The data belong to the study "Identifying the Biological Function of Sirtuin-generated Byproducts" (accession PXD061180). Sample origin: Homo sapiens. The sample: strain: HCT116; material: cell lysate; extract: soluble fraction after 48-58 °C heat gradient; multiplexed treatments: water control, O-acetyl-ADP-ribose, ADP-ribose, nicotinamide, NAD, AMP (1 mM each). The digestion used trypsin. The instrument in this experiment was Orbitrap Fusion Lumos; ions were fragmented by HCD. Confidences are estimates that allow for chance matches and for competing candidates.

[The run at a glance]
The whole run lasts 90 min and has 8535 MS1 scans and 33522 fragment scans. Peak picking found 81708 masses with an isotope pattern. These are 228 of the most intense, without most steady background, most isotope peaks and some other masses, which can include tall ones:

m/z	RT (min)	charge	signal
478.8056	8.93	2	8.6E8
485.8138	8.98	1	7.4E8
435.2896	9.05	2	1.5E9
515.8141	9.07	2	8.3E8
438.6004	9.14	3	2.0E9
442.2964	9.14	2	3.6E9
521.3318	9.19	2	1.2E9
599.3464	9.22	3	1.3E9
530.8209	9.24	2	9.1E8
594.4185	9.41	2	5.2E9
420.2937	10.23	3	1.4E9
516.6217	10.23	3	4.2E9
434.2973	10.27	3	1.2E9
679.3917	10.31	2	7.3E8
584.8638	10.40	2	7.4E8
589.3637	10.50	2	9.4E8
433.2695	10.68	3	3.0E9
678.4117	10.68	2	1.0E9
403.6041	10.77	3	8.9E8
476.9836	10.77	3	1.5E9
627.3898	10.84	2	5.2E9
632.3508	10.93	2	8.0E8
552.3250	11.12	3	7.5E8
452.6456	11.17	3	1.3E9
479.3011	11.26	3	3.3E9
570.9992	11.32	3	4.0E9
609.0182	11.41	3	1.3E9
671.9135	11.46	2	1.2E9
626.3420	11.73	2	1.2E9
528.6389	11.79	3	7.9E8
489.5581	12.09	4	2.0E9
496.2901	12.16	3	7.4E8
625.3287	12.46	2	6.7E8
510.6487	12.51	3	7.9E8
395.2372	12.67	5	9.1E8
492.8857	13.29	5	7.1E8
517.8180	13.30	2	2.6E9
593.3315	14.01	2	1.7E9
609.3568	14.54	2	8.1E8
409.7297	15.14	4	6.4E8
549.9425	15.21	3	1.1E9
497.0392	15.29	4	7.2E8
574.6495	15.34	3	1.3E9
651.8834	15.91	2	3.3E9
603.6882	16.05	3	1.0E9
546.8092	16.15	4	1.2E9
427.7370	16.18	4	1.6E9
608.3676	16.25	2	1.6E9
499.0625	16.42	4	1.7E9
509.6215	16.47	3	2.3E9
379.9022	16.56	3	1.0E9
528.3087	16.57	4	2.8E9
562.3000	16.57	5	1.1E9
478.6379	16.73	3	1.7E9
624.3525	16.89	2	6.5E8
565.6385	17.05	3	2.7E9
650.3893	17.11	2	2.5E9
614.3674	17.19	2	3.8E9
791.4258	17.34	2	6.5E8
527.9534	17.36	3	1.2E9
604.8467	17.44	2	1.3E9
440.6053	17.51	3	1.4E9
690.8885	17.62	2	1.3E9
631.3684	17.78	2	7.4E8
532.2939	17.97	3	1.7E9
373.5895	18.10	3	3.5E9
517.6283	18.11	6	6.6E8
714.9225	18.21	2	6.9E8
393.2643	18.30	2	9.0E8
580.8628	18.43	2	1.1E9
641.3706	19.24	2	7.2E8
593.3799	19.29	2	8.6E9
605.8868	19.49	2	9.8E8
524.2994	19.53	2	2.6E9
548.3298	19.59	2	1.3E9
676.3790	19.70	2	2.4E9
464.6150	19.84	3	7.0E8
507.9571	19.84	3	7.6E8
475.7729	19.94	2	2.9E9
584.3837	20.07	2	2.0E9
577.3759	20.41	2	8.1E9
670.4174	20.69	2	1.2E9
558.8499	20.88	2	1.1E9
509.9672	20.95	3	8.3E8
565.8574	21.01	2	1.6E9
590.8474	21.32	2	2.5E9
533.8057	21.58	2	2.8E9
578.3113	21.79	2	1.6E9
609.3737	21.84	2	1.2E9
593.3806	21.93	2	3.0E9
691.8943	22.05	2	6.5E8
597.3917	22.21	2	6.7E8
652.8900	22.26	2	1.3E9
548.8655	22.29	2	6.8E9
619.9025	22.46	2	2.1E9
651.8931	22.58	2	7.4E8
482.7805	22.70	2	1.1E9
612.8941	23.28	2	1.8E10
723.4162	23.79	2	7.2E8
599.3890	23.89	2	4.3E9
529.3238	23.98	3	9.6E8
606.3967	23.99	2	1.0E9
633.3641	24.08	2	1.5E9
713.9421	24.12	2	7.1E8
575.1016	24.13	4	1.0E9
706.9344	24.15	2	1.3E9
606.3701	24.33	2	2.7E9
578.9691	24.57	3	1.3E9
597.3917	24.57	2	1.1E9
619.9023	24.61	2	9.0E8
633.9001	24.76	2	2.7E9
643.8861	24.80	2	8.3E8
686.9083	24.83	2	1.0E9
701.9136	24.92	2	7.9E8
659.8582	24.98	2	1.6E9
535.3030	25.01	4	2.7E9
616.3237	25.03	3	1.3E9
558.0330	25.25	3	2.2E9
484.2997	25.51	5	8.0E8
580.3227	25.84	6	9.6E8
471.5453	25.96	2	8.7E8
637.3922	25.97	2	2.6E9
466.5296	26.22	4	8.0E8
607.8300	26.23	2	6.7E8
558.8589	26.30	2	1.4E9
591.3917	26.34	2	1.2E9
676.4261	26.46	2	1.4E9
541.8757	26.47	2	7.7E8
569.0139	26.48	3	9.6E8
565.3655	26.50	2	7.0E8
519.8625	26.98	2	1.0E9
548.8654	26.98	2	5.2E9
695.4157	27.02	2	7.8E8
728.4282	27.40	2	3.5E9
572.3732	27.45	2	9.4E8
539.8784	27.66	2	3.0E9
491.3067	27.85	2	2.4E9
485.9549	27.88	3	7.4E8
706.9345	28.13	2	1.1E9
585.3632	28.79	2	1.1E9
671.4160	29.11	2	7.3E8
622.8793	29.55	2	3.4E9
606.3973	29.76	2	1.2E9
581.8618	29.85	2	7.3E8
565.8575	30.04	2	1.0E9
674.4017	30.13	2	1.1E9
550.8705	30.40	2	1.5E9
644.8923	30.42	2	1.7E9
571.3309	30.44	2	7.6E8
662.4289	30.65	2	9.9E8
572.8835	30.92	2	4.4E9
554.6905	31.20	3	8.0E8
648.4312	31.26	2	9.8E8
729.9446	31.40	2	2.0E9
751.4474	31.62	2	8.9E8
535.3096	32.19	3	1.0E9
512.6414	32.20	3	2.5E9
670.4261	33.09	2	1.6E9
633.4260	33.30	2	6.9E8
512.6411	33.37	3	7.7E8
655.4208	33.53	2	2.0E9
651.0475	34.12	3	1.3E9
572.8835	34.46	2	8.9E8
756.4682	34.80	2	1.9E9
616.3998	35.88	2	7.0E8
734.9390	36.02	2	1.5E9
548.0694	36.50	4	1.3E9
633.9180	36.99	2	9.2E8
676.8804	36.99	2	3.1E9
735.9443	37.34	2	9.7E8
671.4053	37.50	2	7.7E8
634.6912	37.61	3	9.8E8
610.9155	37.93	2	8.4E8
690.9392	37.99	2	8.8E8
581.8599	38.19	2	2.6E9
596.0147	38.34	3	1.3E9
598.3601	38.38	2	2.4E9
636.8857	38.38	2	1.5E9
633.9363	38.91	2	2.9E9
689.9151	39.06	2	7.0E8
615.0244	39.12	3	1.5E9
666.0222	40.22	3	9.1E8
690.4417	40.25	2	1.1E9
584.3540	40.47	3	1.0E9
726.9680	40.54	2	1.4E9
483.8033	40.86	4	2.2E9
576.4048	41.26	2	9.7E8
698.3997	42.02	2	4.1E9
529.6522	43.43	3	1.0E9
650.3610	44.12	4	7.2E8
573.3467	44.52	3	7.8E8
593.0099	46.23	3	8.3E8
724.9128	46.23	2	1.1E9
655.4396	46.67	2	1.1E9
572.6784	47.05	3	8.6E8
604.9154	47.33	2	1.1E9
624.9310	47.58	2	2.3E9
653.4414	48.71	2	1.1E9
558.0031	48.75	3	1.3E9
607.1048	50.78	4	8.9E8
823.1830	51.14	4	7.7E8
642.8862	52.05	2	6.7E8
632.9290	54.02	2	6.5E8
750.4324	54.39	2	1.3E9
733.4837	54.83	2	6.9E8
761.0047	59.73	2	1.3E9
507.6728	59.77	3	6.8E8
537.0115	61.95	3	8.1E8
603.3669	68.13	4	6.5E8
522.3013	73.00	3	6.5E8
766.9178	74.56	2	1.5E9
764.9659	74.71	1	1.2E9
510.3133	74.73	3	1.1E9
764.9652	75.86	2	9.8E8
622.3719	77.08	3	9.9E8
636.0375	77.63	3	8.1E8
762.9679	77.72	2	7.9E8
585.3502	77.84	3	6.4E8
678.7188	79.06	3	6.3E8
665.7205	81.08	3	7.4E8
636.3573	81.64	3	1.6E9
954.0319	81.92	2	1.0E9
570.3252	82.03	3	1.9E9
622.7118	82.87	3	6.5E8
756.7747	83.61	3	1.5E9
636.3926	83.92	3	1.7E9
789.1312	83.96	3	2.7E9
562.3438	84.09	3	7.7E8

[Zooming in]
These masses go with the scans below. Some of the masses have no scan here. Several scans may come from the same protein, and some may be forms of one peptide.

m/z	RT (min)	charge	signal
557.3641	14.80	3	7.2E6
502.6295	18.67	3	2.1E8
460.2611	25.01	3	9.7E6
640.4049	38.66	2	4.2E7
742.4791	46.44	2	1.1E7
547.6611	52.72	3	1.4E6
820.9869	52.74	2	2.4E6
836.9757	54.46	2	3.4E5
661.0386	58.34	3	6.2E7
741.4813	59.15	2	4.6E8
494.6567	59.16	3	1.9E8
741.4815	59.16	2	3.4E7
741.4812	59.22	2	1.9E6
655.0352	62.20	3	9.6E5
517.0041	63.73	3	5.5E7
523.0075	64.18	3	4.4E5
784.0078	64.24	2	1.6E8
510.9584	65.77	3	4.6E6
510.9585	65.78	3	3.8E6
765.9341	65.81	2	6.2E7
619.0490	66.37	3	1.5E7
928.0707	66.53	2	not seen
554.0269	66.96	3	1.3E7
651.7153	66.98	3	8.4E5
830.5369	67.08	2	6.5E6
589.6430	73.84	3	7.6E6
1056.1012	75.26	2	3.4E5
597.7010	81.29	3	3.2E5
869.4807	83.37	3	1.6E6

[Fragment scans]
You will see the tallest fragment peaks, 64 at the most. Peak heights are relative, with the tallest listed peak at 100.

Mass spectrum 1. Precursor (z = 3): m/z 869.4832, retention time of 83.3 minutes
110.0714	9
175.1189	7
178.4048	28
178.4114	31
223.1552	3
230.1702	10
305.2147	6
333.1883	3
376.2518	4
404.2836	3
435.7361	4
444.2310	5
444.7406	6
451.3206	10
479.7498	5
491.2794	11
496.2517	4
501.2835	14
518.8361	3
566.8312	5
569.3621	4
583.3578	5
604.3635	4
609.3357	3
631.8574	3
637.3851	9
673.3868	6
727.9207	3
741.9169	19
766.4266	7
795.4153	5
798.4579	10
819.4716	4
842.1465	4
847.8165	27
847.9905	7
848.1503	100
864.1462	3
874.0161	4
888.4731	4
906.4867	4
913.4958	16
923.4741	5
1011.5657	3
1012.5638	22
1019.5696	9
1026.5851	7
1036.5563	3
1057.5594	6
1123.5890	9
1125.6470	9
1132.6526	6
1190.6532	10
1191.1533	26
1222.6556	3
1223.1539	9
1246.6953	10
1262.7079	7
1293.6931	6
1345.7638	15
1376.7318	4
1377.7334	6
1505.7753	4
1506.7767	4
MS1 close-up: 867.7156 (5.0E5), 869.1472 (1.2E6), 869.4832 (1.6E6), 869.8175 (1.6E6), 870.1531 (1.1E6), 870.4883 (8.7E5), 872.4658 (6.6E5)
Ion assignments: 175.1189: y1 +R | 333.1883: y3 +SA | 496.2517: y4 +Y | 609.3357: y5 +L | 795.4153: y6 +W | 923.4741: y7 +Q | 1036.5563: y8 +L | 1123.5890: y9 +S | 1293.6931: y11 +GL | 376.2518: b1 +[+304.2071]-A | 491.2794: b2 +D | 604.3635: b3 +I | 518.8361: b4(2+) +K[+304.2071] | 583.3578: b5(2+) +E | 1376.7318: y12-CH4SO | 1505.7753: y13-CH4SO | 847.8165: prec-CH4SO(3+) | 305.2147: whole tag | 848.1503: prec-CH4SO(3+) isotope | 1377.7334: y12-CH4SO isotope | 1506.7767: y13-CH4SO isotope
Ranked matches:
* [+304.2071]-ADIK[+304.2071]EM[+15.9949]GLSLQWLYSAR isolated at M+1	99%

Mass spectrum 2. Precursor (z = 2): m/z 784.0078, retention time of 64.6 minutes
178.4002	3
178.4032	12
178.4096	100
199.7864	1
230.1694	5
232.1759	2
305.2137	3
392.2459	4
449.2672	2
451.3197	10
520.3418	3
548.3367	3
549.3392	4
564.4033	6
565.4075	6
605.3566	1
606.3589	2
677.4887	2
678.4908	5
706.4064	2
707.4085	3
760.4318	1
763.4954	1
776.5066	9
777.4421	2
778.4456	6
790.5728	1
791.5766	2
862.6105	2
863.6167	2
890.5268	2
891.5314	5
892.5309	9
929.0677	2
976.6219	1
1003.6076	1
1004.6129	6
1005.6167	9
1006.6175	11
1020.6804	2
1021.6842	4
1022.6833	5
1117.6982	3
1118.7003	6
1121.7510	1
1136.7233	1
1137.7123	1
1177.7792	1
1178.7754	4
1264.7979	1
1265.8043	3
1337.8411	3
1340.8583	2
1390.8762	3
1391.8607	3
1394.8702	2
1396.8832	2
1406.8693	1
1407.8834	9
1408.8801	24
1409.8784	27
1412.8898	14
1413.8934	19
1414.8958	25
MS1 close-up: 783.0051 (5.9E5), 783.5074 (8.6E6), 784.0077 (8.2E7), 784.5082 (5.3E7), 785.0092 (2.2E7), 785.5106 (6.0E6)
Ion assignments: 451.3197: y1 +K[+304.2071] | 564.4033: y2 +L | 677.4887: y3 +L | 790.5728: y4 +L | 392.2459: b1 +[+304.2071]-S | 449.2672: b2 +G | 548.3367: b3 +V | 605.3566: b4 +G | 706.4064: b5 +T | 777.4421: b6 +A | 890.5268: b7 +L | 1003.6076: b8 +L | 520.3418: a3 | 305.2137: whole tag
Ranked matches:
* [+304.2071]-SGVGTALLLK[+304.2071]	90%

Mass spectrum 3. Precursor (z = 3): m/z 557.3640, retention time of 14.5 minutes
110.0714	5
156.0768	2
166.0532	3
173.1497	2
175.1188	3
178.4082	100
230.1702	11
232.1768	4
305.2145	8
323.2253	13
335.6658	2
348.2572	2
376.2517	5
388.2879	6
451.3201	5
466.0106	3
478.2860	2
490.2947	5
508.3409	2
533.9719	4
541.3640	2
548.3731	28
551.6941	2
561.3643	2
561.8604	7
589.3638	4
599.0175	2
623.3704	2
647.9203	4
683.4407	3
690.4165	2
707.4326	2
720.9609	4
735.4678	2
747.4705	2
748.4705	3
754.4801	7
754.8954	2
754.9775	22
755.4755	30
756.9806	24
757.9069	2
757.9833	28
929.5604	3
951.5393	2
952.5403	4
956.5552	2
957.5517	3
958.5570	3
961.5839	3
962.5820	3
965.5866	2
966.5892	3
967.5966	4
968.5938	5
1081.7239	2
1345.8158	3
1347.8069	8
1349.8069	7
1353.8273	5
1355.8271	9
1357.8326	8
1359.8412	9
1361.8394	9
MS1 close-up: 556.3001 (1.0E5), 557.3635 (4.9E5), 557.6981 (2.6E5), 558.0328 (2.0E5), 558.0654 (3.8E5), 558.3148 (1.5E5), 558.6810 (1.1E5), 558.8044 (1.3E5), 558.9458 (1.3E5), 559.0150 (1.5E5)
Ion assignments: 451.3201: y1 +K[+304.2071] | 548.3731: y2 +P | 1081.7239: y4 +TK[+304.2071] | 541.3640: y4(2+) | 647.9203: y6(2+) +NV | 376.2517: b1 +[+304.2071]-A | 490.2947: b2 +N | 589.3638: b3 +V | 690.4165: b4 +T | 561.8604: b5(2+) +K[+304.2071] | 348.2572: a1 | 561.3643: a3 | 551.6941: prec-NH3(3+) | 305.2145: whole tag
Ranked matches:
* [+304.2071]-ANVTK[+304.2071]PK[+304.2071]	99%

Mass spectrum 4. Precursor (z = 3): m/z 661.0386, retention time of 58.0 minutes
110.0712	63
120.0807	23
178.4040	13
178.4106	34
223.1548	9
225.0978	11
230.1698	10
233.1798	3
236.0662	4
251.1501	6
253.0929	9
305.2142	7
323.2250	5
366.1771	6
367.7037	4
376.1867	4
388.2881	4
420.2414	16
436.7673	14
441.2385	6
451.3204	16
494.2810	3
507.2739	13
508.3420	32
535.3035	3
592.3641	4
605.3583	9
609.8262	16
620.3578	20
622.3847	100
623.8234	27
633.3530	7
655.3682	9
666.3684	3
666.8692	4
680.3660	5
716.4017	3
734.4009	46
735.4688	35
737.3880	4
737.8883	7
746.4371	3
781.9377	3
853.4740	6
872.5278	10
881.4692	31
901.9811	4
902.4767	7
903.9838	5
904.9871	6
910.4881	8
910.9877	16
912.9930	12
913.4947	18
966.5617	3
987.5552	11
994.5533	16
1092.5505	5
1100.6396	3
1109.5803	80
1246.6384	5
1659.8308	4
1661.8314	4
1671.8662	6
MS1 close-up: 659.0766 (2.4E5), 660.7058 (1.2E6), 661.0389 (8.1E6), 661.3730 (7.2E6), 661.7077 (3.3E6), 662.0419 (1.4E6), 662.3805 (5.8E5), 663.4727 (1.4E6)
Ion assignments: 451.3204: y1 +K[+304.2071] | 508.3420: y2 +G | 622.3847: y3 +N | 735.4688: y4 +I | 872.5278: y5 +H | 436.7673: y5(2+) | 987.5552: y6 +D | 494.2810: y6(2+) | 1100.6396: y7 +L | 420.2414: b1 +[+304.2071]-D | 507.2739: b2 +S | 620.3578: b3 +I | 734.4009: b4 +N | 881.4692: b5 +F | 994.5533: b6 +L | 1109.5803: b7 +D | 1246.6384: b8 +H | 623.8234: b8(2+) | 680.3660: b9(2+) +I | 737.3880: b10(2+) +N | 605.3583: y3-NH3 | 1092.5505: b7-NH3 | 592.3641: a3 | 853.4740: a5 | 966.5617: a6 | 655.3682: prec-NH3(3+) | 223.1548: internal HI-CO | 225.0978: internal DH-CO | 251.1501: internal HI | 253.0929: internal DH | 366.1771: internal LDH | 376.1867: internal FLD | 110.0712: imm. H | 120.0807: imm. F | 305.2142: whole tag
Ranked matches:
* [+304.2071]-DSINFLDHINGK[+304.2071]	99%

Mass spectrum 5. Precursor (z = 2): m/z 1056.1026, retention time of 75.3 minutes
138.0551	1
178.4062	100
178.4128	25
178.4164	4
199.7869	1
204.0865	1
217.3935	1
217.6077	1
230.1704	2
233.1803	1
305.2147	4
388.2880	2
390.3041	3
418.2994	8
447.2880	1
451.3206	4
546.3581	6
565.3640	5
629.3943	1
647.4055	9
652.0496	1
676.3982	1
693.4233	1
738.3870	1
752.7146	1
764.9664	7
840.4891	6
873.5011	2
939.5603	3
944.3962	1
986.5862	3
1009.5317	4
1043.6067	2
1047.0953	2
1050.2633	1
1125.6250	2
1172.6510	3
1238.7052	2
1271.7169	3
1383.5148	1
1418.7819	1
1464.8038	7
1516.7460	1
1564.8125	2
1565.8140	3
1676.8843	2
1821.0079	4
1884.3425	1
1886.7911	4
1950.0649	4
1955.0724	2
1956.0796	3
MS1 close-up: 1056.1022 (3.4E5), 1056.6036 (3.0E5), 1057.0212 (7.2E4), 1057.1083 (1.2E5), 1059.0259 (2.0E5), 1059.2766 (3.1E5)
Ion assignments: 451.3206: y1 +K[+304.2071] | 565.3640: y2 +N | 693.4233: y3 +Q | 840.4891: y4 +F | 939.5603: y5 +V | 1125.6250: y7 +GE | 1238.7052: y8 +L | 1464.8038: y10 +PE | 418.2994: b1 +[+304.2071]-I | 546.3581: b2 +Q | 647.4055: b3 +T | 873.5011: b5 +PE | 986.5862: b6 +L | 1043.6067: b7 +G | 1172.6510: b8 +E | 1271.7169: b9 +V | 1418.7819: b10 +F | 676.3982: y3-NH3 | 1676.8843: y12-NH3 | 629.3943: b3-H2O | 390.3041: a1 | 1047.0953: prec-H2O(2+) | 305.2147: whole tag
Ranked matches:
* [+304.2071]-IQTPELGEVFQNK[+304.2071]	99%

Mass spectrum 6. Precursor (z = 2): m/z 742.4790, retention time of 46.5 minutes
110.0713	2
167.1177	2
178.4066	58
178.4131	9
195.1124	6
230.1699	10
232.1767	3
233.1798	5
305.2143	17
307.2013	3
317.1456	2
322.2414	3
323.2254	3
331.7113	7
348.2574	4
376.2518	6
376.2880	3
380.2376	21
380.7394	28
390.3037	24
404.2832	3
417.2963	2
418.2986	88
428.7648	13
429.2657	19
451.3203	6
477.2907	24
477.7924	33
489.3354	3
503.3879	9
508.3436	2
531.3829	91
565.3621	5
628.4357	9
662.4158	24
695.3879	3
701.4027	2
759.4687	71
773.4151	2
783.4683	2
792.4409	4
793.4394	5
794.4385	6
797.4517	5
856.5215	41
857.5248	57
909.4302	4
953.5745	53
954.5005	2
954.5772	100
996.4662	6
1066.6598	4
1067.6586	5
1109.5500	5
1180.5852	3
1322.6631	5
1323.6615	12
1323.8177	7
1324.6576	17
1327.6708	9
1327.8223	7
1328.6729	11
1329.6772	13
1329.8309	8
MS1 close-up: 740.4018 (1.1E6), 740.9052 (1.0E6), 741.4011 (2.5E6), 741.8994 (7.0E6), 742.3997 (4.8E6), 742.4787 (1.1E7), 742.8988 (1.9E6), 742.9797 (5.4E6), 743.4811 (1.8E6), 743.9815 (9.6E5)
Ion assignments: 451.3203: y1 +K[+304.2071] | 508.3436: y2 +G | 565.3621: y3 +G | 662.4158: y4 +P | 331.7113: y4(2+) | 759.4687: y5 +P | 380.2376: y5(2+) | 856.5215: y6 +P | 428.7648: y6(2+) | 953.5745: y7 +P | 477.2907: y7(2+) | 1066.6598: y8 +L | 418.2986: b1 +[+304.2071]-L | 531.3829: b2 +L | 628.4357: b3 +P | 390.3037: a1 | 503.3879: a2 | 167.1177: internal PP-CO | 195.1124: internal PP | 305.2143: whole tag | 1067.6586: y8 isotope
Ranked matches:
* [+304.2071]-LLPPPPGGK[+304.2071]	99%

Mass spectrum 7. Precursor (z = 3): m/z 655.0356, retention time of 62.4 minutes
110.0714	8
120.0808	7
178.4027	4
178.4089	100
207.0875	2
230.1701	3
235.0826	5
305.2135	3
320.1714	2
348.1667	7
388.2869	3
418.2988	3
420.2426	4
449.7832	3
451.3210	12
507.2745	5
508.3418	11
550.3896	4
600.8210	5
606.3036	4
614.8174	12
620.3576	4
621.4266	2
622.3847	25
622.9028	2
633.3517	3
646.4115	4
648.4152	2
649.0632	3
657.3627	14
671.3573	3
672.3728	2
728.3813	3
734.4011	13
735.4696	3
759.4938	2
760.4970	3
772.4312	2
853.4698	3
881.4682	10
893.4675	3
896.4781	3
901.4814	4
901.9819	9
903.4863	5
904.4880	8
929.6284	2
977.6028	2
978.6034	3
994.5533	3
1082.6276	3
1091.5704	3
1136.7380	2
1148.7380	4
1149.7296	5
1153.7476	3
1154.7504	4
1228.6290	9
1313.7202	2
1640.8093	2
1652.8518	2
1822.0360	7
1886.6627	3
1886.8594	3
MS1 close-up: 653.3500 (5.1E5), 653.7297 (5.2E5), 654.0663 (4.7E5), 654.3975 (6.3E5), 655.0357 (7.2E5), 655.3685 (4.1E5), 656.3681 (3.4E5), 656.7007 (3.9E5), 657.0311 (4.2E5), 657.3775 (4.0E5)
Against scan 4, this peptide measures about 18.01 Da lighter. Shared peaks include scan 4's b3, b4, b5, b6, y1, y2, y3 and y4. Shifted by that mass, divided by the ion's charge: that scan's b7 to 1091.5704, b8 to 1228.6290, b8(2+) to 614.8174, b9(2+) to 671.3573, b10(2+) to 728.3813.
Ion assignments: 451.3210: y1 +K[+304.2071] | 508.3418: y2 +G | 622.3847: y3 +N | 735.4696: y4 +I | 1082.6276: y7 +LD[-18.0106]H | 672.3728: y9(2+) +NF | 772.4312: y11(2+) +SI | 420.2426: b1 +[+304.2071]-D | 507.2745: b2 +S | 620.3576: b3 +I | 734.4011: b4 +N | 881.4682: b5 +F | 994.5533: b6 +L | 1091.5704: b7 +D[-18.0106] | 1228.6290: b8 +H | 614.8174: b8(2+) | 671.3573: b9(2+) +I | 728.3813: b10(2+) +N | 606.3036: b8-NH3(2+) | 853.4698: a5 | 348.1667: internal LD[-18.0106]H | 110.0714: imm. H | 120.0808: imm. F | 305.2135: whole tag
Ranked matches:
* [+304.2071]-DSINFLD[-18.0106]HINGK[+304.2071]	90%

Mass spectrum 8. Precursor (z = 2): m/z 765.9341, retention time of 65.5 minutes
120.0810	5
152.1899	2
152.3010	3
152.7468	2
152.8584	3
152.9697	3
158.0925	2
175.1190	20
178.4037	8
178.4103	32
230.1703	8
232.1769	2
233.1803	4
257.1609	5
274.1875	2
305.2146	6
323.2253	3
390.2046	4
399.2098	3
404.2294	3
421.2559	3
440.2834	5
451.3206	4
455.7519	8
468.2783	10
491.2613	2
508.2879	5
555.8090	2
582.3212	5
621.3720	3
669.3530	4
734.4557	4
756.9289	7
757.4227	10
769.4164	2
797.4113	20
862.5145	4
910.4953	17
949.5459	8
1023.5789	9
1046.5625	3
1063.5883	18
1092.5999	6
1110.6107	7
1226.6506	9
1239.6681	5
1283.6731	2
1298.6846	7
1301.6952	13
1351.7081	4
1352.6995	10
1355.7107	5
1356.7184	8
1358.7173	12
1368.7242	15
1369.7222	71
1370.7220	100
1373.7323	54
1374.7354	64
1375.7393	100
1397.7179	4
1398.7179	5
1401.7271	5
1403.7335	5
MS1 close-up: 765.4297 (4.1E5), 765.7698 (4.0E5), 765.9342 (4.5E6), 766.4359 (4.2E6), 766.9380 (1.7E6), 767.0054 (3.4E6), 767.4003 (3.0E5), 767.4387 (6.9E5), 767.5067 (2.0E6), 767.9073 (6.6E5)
Ion assignments: 175.1190: y1 +R | 274.1875: y2 +V | 421.2559: y3 +F | 508.2879: y4 +S | 621.3720: y5 +L | 734.4557: y6 +L | 862.5145: y7 +Q | 949.5459: y8 +S | 1063.5883: y9 +N | 468.2783: b1 +[+304.2071]-Y | 582.3212: b2 +N | 669.3530: b3 +S | 797.4113: b4 +Q | 910.4953: b5 +L | 1023.5789: b6 +L | 1110.6107: b7 +S | 158.0925: y1-NH3 | 257.1609: y2-NH3 | 404.2294: y3-NH3 | 491.2613: y4-NH3 | 1046.5625: y9-NH3 | 1092.5999: b7-H2O | 1239.6681: b8-H2O | 440.2834: a1 | 769.4164: a4 | 756.9289: prec-H2O(2+) | 757.4227: prec-NH3(2+) | 120.0810: imm. F | 305.2146: whole tag
Ranked matches:
* [+304.2071]-YNSQLLSFVR	99%

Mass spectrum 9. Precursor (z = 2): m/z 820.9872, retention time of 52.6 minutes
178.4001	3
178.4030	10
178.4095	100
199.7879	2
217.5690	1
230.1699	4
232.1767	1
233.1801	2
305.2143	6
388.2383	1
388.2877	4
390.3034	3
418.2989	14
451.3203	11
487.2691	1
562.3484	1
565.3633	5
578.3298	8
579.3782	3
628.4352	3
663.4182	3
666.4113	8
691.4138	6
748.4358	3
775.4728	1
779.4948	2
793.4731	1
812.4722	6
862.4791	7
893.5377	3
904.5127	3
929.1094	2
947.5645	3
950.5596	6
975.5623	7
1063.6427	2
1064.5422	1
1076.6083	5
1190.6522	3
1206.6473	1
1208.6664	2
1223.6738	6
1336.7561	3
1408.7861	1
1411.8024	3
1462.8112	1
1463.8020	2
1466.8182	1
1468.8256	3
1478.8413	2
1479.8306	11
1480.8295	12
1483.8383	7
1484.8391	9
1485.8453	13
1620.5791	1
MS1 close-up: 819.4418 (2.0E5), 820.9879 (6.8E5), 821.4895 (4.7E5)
Ion assignments: 451.3203: y1 +K[+304.2071] | 565.3633: y2 +N | 666.4113: y3 +T | 779.4948: y4 +I | 893.5377: y5 +N | 950.5596: y6 +G | 1063.6427: y7 +I | 1223.6738: y8 +C[+57.0215] | 418.2989: b1 +[+304.2071]-L | 578.3298: b2 +C[+57.0215] | 691.4138: b3 +I | 748.4358: b4 +G | 862.4791: b5 +N | 975.5623: b6 +I | 1076.6083: b7 +T | 1190.6522: b8 +N | 1206.6473: y8-NH3 | 390.3034: a1 | 663.4182: a3 | 947.5645: a6 | 812.4722: prec-NH3(2+) | 305.2143: whole tag
Ranked matches:
* [+304.2071]-LC[+57.0215]IGNITNK[+304.2071]	99%

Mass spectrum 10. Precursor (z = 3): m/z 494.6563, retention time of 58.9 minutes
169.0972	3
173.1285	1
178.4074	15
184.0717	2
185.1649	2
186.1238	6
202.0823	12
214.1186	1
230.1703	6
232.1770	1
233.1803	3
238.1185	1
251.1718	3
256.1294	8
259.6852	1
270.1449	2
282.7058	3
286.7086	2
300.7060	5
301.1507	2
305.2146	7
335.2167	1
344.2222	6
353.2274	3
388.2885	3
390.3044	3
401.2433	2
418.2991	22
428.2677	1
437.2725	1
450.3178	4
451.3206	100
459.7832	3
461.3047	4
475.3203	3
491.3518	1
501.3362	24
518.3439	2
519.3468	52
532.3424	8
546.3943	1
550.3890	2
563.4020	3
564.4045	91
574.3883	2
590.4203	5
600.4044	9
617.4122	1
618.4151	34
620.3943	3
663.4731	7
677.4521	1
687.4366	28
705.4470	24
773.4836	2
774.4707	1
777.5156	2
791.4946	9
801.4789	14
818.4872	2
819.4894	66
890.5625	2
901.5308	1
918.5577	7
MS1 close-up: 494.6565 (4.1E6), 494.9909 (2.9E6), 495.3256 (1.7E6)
Ion assignments: 451.3206: y1 +K[+304.2071] | 564.4045: y2 +L | 282.7058: y2(2+) | 663.4731: y3 +V | 777.5156: y4 +N | 418.2991: b1 +[+304.2071]-L | 519.3468: b2 +T | 618.4151: b3 +V | 705.4470: b4 +S | 819.4894: b5 +N | 918.5577: b6 +V | 546.3943: y2-H2O | 501.3362: b2-H2O | 600.4044: b3-H2O | 687.4366: b4-H2O | 801.4789: b5-H2O | 901.5308: b6-NH3 | 390.3044: a1 | 491.3518: a2 | 590.4203: a3 | 677.4521: a4 | 791.4946: a5 | 890.5625: a6 | 184.0717: internal SN-H2O | 186.1238: internal NV-CO | 202.0823: internal SN | 214.1186: internal NV | 301.1507: internal VSN | 305.2146: whole tag
Ranked matches:
* [+304.2071]-LTVSNVLK[+304.2071]	99%

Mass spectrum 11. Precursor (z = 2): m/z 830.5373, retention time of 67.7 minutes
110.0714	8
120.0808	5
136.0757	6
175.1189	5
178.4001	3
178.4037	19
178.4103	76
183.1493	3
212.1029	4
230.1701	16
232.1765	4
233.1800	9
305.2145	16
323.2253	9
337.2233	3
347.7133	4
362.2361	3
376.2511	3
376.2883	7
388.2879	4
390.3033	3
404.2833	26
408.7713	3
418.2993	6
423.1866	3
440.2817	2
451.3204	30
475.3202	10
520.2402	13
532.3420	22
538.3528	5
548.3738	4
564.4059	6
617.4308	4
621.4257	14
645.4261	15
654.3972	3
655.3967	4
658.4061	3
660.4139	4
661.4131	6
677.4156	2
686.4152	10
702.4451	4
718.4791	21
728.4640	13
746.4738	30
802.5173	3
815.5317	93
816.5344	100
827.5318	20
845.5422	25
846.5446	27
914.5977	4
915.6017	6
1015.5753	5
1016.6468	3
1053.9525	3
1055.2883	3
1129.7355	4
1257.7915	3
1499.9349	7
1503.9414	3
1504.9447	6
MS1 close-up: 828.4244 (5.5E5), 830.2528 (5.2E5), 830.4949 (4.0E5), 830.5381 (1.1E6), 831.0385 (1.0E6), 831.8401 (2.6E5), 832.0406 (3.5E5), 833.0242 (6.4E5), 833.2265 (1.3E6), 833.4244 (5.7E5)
Ion assignments: 451.3204: y1 +K[+304.2071] | 564.4059: y2 +I | 621.4257: y3 +G | 718.4791: y4 +P | 815.5317: y5 +P | 914.5977: y6 +V | 404.2833: b1 +[+304.2071]-V | 532.3420: b2 +Q | 645.4261: b3 +L | 746.4738: b4 +T | 845.5422: b5 +V | 728.4640: b4-H2O | 827.5318: b5-H2O | 376.2883: a1 | 617.4308: a3 | 305.2145: whole tag | 846.5446: b5 isotope
Ranked matches:
* [+304.2071]-VQLTVPPGIK[+304.2071]	99%

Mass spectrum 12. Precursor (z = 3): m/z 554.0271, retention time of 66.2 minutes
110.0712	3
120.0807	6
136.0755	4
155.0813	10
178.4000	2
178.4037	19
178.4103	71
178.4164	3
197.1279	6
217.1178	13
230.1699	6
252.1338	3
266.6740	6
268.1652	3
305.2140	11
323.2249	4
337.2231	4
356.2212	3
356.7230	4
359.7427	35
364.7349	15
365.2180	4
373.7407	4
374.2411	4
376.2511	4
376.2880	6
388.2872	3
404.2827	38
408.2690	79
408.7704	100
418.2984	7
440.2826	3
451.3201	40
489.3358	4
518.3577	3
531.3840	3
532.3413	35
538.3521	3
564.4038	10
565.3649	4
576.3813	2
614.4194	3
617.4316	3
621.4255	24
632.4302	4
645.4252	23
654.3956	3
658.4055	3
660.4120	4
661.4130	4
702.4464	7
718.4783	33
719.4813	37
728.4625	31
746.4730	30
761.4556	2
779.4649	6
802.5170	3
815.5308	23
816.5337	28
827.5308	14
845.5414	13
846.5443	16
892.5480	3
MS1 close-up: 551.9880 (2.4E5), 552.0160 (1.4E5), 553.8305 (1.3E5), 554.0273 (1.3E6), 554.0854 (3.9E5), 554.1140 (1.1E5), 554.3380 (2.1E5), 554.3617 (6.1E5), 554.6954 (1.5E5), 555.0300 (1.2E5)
Same neutral mass as scan 11, at another charge, but 2 min earlier. Recurring here: that scan's b3, b4, b5, y1, y2, y3, y4 and y5.
Ion assignments: 451.3201: y1 +K[+304.2071] | 564.4038: y2 +I | 621.4255: y3 +G | 718.4783: y4 +P | 359.7427: y4(2+) | 815.5308: y5 +P | 408.2690: y5(2+) | 404.2827: b1 +[+304.2071]-V | 532.3413: b2 +Q | 645.4252: b3 +L | 746.4730: b4 +T | 845.5414: b5 +V | 728.4625: b4-H2O | 827.5308: b5-H2O | 376.2880: a1 | 617.4316: a3 | 155.0813: internal PG | 197.1279: internal VP | 252.1338: internal PPG | 268.1652: internal PGI | 365.2180: internal PPGI | 305.2140: whole tag
Ranked matches:
* [+304.2071]-VQLTVPPGIK[+304.2071]	99%

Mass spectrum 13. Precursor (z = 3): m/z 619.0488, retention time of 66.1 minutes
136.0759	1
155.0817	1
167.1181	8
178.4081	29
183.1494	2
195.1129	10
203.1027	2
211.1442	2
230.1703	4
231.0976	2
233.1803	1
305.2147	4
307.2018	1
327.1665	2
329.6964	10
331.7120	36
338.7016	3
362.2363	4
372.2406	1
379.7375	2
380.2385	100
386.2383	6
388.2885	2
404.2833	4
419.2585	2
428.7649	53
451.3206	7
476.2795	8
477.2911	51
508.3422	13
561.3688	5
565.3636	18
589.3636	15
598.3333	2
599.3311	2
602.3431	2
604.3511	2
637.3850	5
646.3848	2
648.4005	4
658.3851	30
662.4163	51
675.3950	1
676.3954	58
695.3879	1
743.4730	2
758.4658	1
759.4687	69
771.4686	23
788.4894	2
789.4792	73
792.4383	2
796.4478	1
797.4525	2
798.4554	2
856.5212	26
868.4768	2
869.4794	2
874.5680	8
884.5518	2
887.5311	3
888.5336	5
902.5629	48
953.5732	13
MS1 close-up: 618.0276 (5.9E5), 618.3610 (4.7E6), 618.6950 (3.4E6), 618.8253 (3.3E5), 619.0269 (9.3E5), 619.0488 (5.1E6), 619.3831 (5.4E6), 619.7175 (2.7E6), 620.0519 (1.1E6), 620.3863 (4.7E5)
Relative to scan 6, this peptide measures about 371.18 Da heavier. The peaks in common include scan 6's y4, y4(2+), y5, y5(2+), y6, y6(2+), y7 and y7(2+). Shifted by that mass: scan 6's b1 to 789.4792 (b6 here), b2 to 902.5629 (b7 here).
Ion assignments: 451.3206: y1 +K[+304.2071] | 508.3422: y2 +G | 565.3636: y3 +G | 662.4163: y4 +P | 331.7120: y4(2+) | 759.4687: y5 +P | 380.2385: y5(2+) | 856.5212: y6 +P | 428.7649: y6(2+) | 953.5732: y7 +P | 477.2911: y7(2+) | 362.2363: b1 +[+304.2071]-G | 419.2585: b2 +G | 476.2795: b3 +G | 589.3636: b4 +L | 676.3954: b5 +S | 789.4792: b6 +L | 902.5629: b7 +L | 658.3851: b5-H2O | 771.4686: b6-H2O | 884.5518: b7-H2O | 561.3688: a4 | 648.4005: a5 | 874.5680: a7 | 155.0817: internal PG | 167.1181: internal PP-CO | 183.1494: internal LP-CO | 195.1129: internal PP | 211.1442: internal LP | 305.2147: whole tag
Ranked matches:
* [+304.2071]-GGGLSLLPPPPGGK[+304.2071]	99%

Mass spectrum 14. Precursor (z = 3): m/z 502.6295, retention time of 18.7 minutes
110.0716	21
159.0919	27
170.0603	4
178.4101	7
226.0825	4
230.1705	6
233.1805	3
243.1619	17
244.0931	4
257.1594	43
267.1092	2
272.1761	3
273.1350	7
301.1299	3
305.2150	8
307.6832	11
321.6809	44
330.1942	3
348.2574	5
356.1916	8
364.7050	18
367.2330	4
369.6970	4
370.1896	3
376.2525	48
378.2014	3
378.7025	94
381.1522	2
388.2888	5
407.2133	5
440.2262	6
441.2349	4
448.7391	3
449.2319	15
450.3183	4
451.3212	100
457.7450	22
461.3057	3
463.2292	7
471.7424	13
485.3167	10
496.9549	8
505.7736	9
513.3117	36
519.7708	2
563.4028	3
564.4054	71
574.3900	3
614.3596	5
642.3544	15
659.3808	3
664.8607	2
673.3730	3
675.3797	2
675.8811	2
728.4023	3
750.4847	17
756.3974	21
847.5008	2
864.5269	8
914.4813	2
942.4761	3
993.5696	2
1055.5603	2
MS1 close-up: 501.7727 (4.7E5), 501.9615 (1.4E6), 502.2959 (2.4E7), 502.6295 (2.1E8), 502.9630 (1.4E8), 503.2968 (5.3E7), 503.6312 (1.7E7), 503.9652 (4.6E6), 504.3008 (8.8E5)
Ion assignments: 451.3212: y1 +K[+304.2071] | 564.4054: y2 +L | 750.4847: y3 +W | 864.5269: y4 +N | 993.5696: y5 +E | 376.2525: b1 +[+304.2071]-A | 513.3117: b2 +H | 257.1594: b2(2+) | 642.3544: b3 +E | 321.6809: b3(2+) | 756.3974: b4 +N | 378.7025: b4(2+) | 942.4761: b5 +W | 471.7424: b5(2+) | 1055.5603: b6 +L | 367.2330: y3-NH3(2+) | 847.5008: y4-NH3 | 369.6970: b4-H2O(2+) | 370.1896: b4-NH3(2+) | 463.2292: b5-NH3(2+) | 519.7708: b6-NH3(2+) | 348.2574: a1 | 485.3167: a2 | 614.3596: a3 | 728.4023: a4 | 914.4813: a5 | 496.9549: prec-NH3(3+) | 226.0825: internal EN-H2O | 244.0931: internal EN | 267.1092: internal HE | 273.1350: internal NW-CO | 301.1299: internal NW | 381.1522: internal HEN | 110.0716: imm. H | 159.0919: imm. W | 305.2150: whole tag
Ranked matches:
* [+304.2071]-AHENWLK[+304.2071]	99%

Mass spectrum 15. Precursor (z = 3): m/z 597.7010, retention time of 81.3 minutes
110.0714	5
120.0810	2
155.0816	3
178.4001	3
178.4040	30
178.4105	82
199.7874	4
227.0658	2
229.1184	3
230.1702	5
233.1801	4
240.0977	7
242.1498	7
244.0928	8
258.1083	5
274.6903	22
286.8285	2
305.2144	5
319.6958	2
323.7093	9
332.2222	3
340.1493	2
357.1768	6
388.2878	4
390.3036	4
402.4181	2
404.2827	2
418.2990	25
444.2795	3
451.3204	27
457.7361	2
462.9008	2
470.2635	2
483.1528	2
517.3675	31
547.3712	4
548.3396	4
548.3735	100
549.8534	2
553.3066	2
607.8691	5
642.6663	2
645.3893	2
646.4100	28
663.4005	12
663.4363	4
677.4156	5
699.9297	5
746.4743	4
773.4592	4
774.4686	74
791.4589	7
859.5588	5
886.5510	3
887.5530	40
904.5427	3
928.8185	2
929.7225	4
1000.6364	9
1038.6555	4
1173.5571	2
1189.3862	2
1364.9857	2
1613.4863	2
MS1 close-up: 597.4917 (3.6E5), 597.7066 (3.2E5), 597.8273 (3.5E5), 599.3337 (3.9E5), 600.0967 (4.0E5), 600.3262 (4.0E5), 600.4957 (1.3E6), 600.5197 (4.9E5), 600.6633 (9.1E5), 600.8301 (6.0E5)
Ion assignments: 451.3204: y1 +K[+304.2071] | 548.3735: y2 +P | 274.6903: y2(2+) | 663.4005: y3 +D | 791.4589: y4 +Q | 904.5427: y5 +L | 418.2990: b1 +[+304.2071]-L | 517.3675: b2 +V | 646.4100: b3 +E | 774.4686: b4 +Q | 887.5530: b5 +L | 1000.6364: b6 +L | 645.3893: y3-H2O | 390.3036: a1 | 746.4743: a4 | 859.5588: a5 | 229.1184: internal VE | 240.0977: internal EQ-H2O | 242.1498: internal QL | 244.0928: internal QD | 258.1083: internal EQ | 357.1768: internal VEQ | 470.2635: internal VEQL | 305.2144: whole tag
Ranked matches:
* [+304.2071]-LVEQLLQDPK[+304.2071]	99%

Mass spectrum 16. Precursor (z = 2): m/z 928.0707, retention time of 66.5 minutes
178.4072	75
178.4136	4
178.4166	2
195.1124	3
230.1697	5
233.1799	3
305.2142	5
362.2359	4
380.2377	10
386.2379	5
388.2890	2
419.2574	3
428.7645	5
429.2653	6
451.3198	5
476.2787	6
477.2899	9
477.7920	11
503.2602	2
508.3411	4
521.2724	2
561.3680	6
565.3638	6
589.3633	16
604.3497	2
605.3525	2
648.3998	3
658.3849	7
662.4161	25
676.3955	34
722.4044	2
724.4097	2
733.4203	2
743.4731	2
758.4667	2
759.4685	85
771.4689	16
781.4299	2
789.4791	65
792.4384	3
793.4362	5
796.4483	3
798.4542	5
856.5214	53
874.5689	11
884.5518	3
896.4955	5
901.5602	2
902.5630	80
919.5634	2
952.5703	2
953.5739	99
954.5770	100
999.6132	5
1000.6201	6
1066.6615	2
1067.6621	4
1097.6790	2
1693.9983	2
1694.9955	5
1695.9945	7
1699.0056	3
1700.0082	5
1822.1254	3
The same neutral mass as scan 13, in a different charge state and at about the same time. Shared peaks include that scan's y1, y2, y3, y4, y5, y6, y7 and y7(2+).
Ion assignments: 451.3198: y1 +K[+304.2071] | 508.3411: y2 +G | 565.3638: y3 +G | 662.4161: y4 +P | 759.4685: y5 +P | 856.5214: y6 +P | 953.5739: y7 +P | 477.2899: y7(2+) | 1066.6615: y8 +L | 362.2359: b1 +[+304.2071]-G | 419.2574: b2 +G | 476.2787: b3 +G | 589.3633: b4 +L | 676.3955: b5 +S | 789.4791: b6 +L | 902.5630: b7 +L | 999.6132: b8 +P | 658.3849: b5-H2O | 771.4689: b6-H2O | 884.5518: b7-H2O | 561.3680: a4 | 648.3998: a5 | 874.5689: a7 | 919.5634: prec-NH3(2+) | 195.1124: internal PP | 503.2602: internal PPPPGG | 305.2142: whole tag | 954.5770: y7 isotope
Ranked matches:
* [+304.2071]-GGGLSLLPPPPGGK[+304.2071]	99%

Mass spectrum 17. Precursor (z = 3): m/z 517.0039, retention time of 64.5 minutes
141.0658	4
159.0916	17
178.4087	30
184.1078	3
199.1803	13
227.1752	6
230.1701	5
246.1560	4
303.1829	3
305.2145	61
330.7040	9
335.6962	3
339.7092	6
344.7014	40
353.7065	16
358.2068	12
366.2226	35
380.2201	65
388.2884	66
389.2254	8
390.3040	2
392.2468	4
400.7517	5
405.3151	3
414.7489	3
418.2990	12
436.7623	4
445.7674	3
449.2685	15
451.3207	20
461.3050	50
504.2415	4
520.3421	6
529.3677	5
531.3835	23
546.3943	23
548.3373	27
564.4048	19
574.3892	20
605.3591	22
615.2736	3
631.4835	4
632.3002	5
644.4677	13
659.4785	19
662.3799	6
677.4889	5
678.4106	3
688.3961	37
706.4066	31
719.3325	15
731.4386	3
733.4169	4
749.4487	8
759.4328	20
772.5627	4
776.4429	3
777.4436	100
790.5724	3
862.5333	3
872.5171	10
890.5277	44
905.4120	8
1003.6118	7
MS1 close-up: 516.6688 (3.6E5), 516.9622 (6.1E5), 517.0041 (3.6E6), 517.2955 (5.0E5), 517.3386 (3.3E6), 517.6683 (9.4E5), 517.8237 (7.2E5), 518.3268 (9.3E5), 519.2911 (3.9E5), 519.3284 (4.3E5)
Ion assignments: -
Ranked matches: unknown

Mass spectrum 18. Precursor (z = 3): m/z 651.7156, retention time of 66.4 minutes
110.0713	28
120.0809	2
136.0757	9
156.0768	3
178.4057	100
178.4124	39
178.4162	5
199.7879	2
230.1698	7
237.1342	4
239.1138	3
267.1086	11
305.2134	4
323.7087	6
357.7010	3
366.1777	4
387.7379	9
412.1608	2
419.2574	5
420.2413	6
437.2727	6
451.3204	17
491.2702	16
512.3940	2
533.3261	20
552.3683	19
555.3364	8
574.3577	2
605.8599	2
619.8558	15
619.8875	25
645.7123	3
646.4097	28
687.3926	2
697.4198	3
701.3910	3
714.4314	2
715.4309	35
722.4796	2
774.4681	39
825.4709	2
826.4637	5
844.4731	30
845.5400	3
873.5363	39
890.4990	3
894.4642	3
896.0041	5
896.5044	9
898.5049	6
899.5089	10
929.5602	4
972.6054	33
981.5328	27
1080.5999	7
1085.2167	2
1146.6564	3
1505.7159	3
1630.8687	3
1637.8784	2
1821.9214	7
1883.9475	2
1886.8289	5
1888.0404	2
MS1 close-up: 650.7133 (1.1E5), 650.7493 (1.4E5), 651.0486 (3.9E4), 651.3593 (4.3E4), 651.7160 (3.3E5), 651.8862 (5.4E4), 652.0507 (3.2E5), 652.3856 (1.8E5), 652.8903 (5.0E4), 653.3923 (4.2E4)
Ion assignments: 451.3204: y1 +K[+304.2071] | 552.3683: y2 +T | 715.4309: y3 +Y | 844.4731: y4 +E | 981.5328: y5 +H | 491.2702: y5(2+) | 1080.5999: y6 +V | 420.2413: b1 +[+304.2071]-D | 533.3261: b2 +L | 646.4097: b3 +I | 774.4681: b4 +Q | 873.5363: b5 +V | 972.6054: b6 +V | 555.3364: b7(2+) +H | 619.8558: b8(2+) +E | 701.3910: b9(2+) +Y | 697.4198: y3-H2O | 826.4637: y4-H2O | 845.5400: a5 | 645.7123: prec-H2O(3+) | 237.1342: internal VH | 239.1138: internal HE-CO | 267.1086: internal HE | 366.1777: internal VHE | 110.0713: imm. H | 136.0757: imm. Y | 305.2134: whole tag
Ranked matches:
* [+304.2071]-DLIQVVHEYTK[+304.2071]	99%

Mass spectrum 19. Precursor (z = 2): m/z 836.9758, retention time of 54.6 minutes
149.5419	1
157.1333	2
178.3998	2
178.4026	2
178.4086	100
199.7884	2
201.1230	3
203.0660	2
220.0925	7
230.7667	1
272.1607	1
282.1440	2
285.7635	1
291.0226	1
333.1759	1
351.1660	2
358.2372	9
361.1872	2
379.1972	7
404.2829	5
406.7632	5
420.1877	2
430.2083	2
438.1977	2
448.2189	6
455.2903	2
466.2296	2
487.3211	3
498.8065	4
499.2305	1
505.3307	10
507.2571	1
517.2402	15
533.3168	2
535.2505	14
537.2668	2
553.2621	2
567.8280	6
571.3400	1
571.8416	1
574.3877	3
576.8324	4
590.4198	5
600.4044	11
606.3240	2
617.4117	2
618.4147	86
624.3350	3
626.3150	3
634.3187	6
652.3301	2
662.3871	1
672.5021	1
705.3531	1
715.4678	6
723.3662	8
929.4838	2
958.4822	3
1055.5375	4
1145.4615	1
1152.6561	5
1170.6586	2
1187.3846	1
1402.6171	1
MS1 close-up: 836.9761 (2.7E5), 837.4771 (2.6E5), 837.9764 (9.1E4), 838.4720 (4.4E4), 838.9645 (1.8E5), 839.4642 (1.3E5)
Ion assignments: 220.0925: y2 +SN | 333.1759: y3 +I | 958.4822: y10 | 1055.5375: y11 +P | 404.2829: b1 +[+304.2071]-V | 505.3307: b2 +T | 618.4147: b3 +I | 715.4678: b4 +P | 1170.6586: b9 | 203.0660: y2-NH3 | 487.3211: b2-H2O | 600.4044: b3-H2O | 1152.6561: b9-H2O | 590.4198: a3 | 272.1607: internal AIS | 282.1440: internal PPS | 379.1972: internal PPPS | 466.2296: internal PPPSS | 553.2621: internal PPPSSS
Ranked matches:
* [+304.2071]-VTIPPPSSSVAISN	99%

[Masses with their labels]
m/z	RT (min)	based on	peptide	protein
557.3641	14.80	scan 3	[+304.2071]-ANVTK[+304.2071]PK[+304.2071]	TFRC
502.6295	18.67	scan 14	[+304.2071]-AHENWLK[+304.2071]	MIA3
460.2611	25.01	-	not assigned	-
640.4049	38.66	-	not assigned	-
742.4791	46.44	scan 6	[+304.2071]-LLPPPPGGK[+304.2071]	NECAP1 (or a close relative)
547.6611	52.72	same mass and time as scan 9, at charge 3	[+304.2071]-LC[+57.0215]IGNITNK[+304.2071]	NECAP1
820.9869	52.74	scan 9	[+304.2071]-LC[+57.0215]IGNITNK[+304.2071]	NECAP1
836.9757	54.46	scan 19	[+304.2071]-VTIPPPSSSVAISN	NECAP1
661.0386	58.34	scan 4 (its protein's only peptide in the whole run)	[+304.2071]-DSINFLDHINGK[+304.2071]	ZMAT2 (rests on one peptide)
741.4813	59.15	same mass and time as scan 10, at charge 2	[+304.2071]-LTVSNVLK[+304.2071]	TFRC
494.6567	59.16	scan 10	[+304.2071]-LTVSNVLK[+304.2071]	TFRC
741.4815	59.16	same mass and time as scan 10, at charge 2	[+304.2071]-LTVSNVLK[+304.2071]	TFRC
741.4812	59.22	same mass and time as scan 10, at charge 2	[+304.2071]-LTVSNVLK[+304.2071]	TFRC
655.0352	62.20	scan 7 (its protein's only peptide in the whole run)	[+304.2071]-DSINFLD[-18.0106]HINGK[+304.2071]	ZMAT2 (rests on one peptide)
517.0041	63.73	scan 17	not assigned	-
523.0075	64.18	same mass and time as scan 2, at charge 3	[+304.2071]-SGVGTALLLK[+304.2071]	TFRC
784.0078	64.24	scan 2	[+304.2071]-SGVGTALLLK[+304.2071]	TFRC
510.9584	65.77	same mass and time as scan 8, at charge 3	[+304.2071]-YNSQLLSFVR	TFRC
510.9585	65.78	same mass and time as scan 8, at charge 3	[+304.2071]-YNSQLLSFVR	TFRC
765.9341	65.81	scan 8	[+304.2071]-YNSQLLSFVR	TFRC
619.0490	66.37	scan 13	[+304.2071]-GGGLSLLPPPPGGK[+304.2071]	NECAP1
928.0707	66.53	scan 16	[+304.2071]-GGGLSLLPPPPGGK[+304.2071]	NECAP1
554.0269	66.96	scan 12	[+304.2071]-VQLTVPPGIK[+304.2071]	MIA3
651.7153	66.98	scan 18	[+304.2071]-DLIQVVHEYTK[+304.2071]	MIA3
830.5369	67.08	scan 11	[+304.2071]-VQLTVPPGIK[+304.2071]	MIA3
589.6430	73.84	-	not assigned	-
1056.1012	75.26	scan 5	[+304.2071]-IQTPELGEVFQNK[+304.2071]	MIA3
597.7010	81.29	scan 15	[+304.2071]-LVEQLLQDPK[+304.2071]	HARS1
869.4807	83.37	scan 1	[+304.2071]-ADIK[+304.2071]EM[+15.9949]GLSLQWLYSAR isolated at M+1	TFRC

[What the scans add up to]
- Scans 1, 2, 3, 8 and 10: 5 peptides of Transferrin receptor protein 1 (TFRC, P02786). These scans cover residues 54-60, 375-382, 419-428, 614-623 and 630-646 of its 760 residues.
- Scans 5, 11, 12, 14 and 18: 4 peptides of Transport and Golgi organization protein 1 homolog (MIA3, Q5JRA6). These scans cover residues 100-110, 364-373, 836-848 and 1598-1604 of its 1907 residues.
- Scans 6, 9, 13, 16 and 19: 4 peptides of Adaptin ear-binding coat-associated protein 1 (NECAP1, Q8NC96). These scans cover residues 161-169 and 181-208 of its 275 residues. 1 of the peptides could also come from a close relative.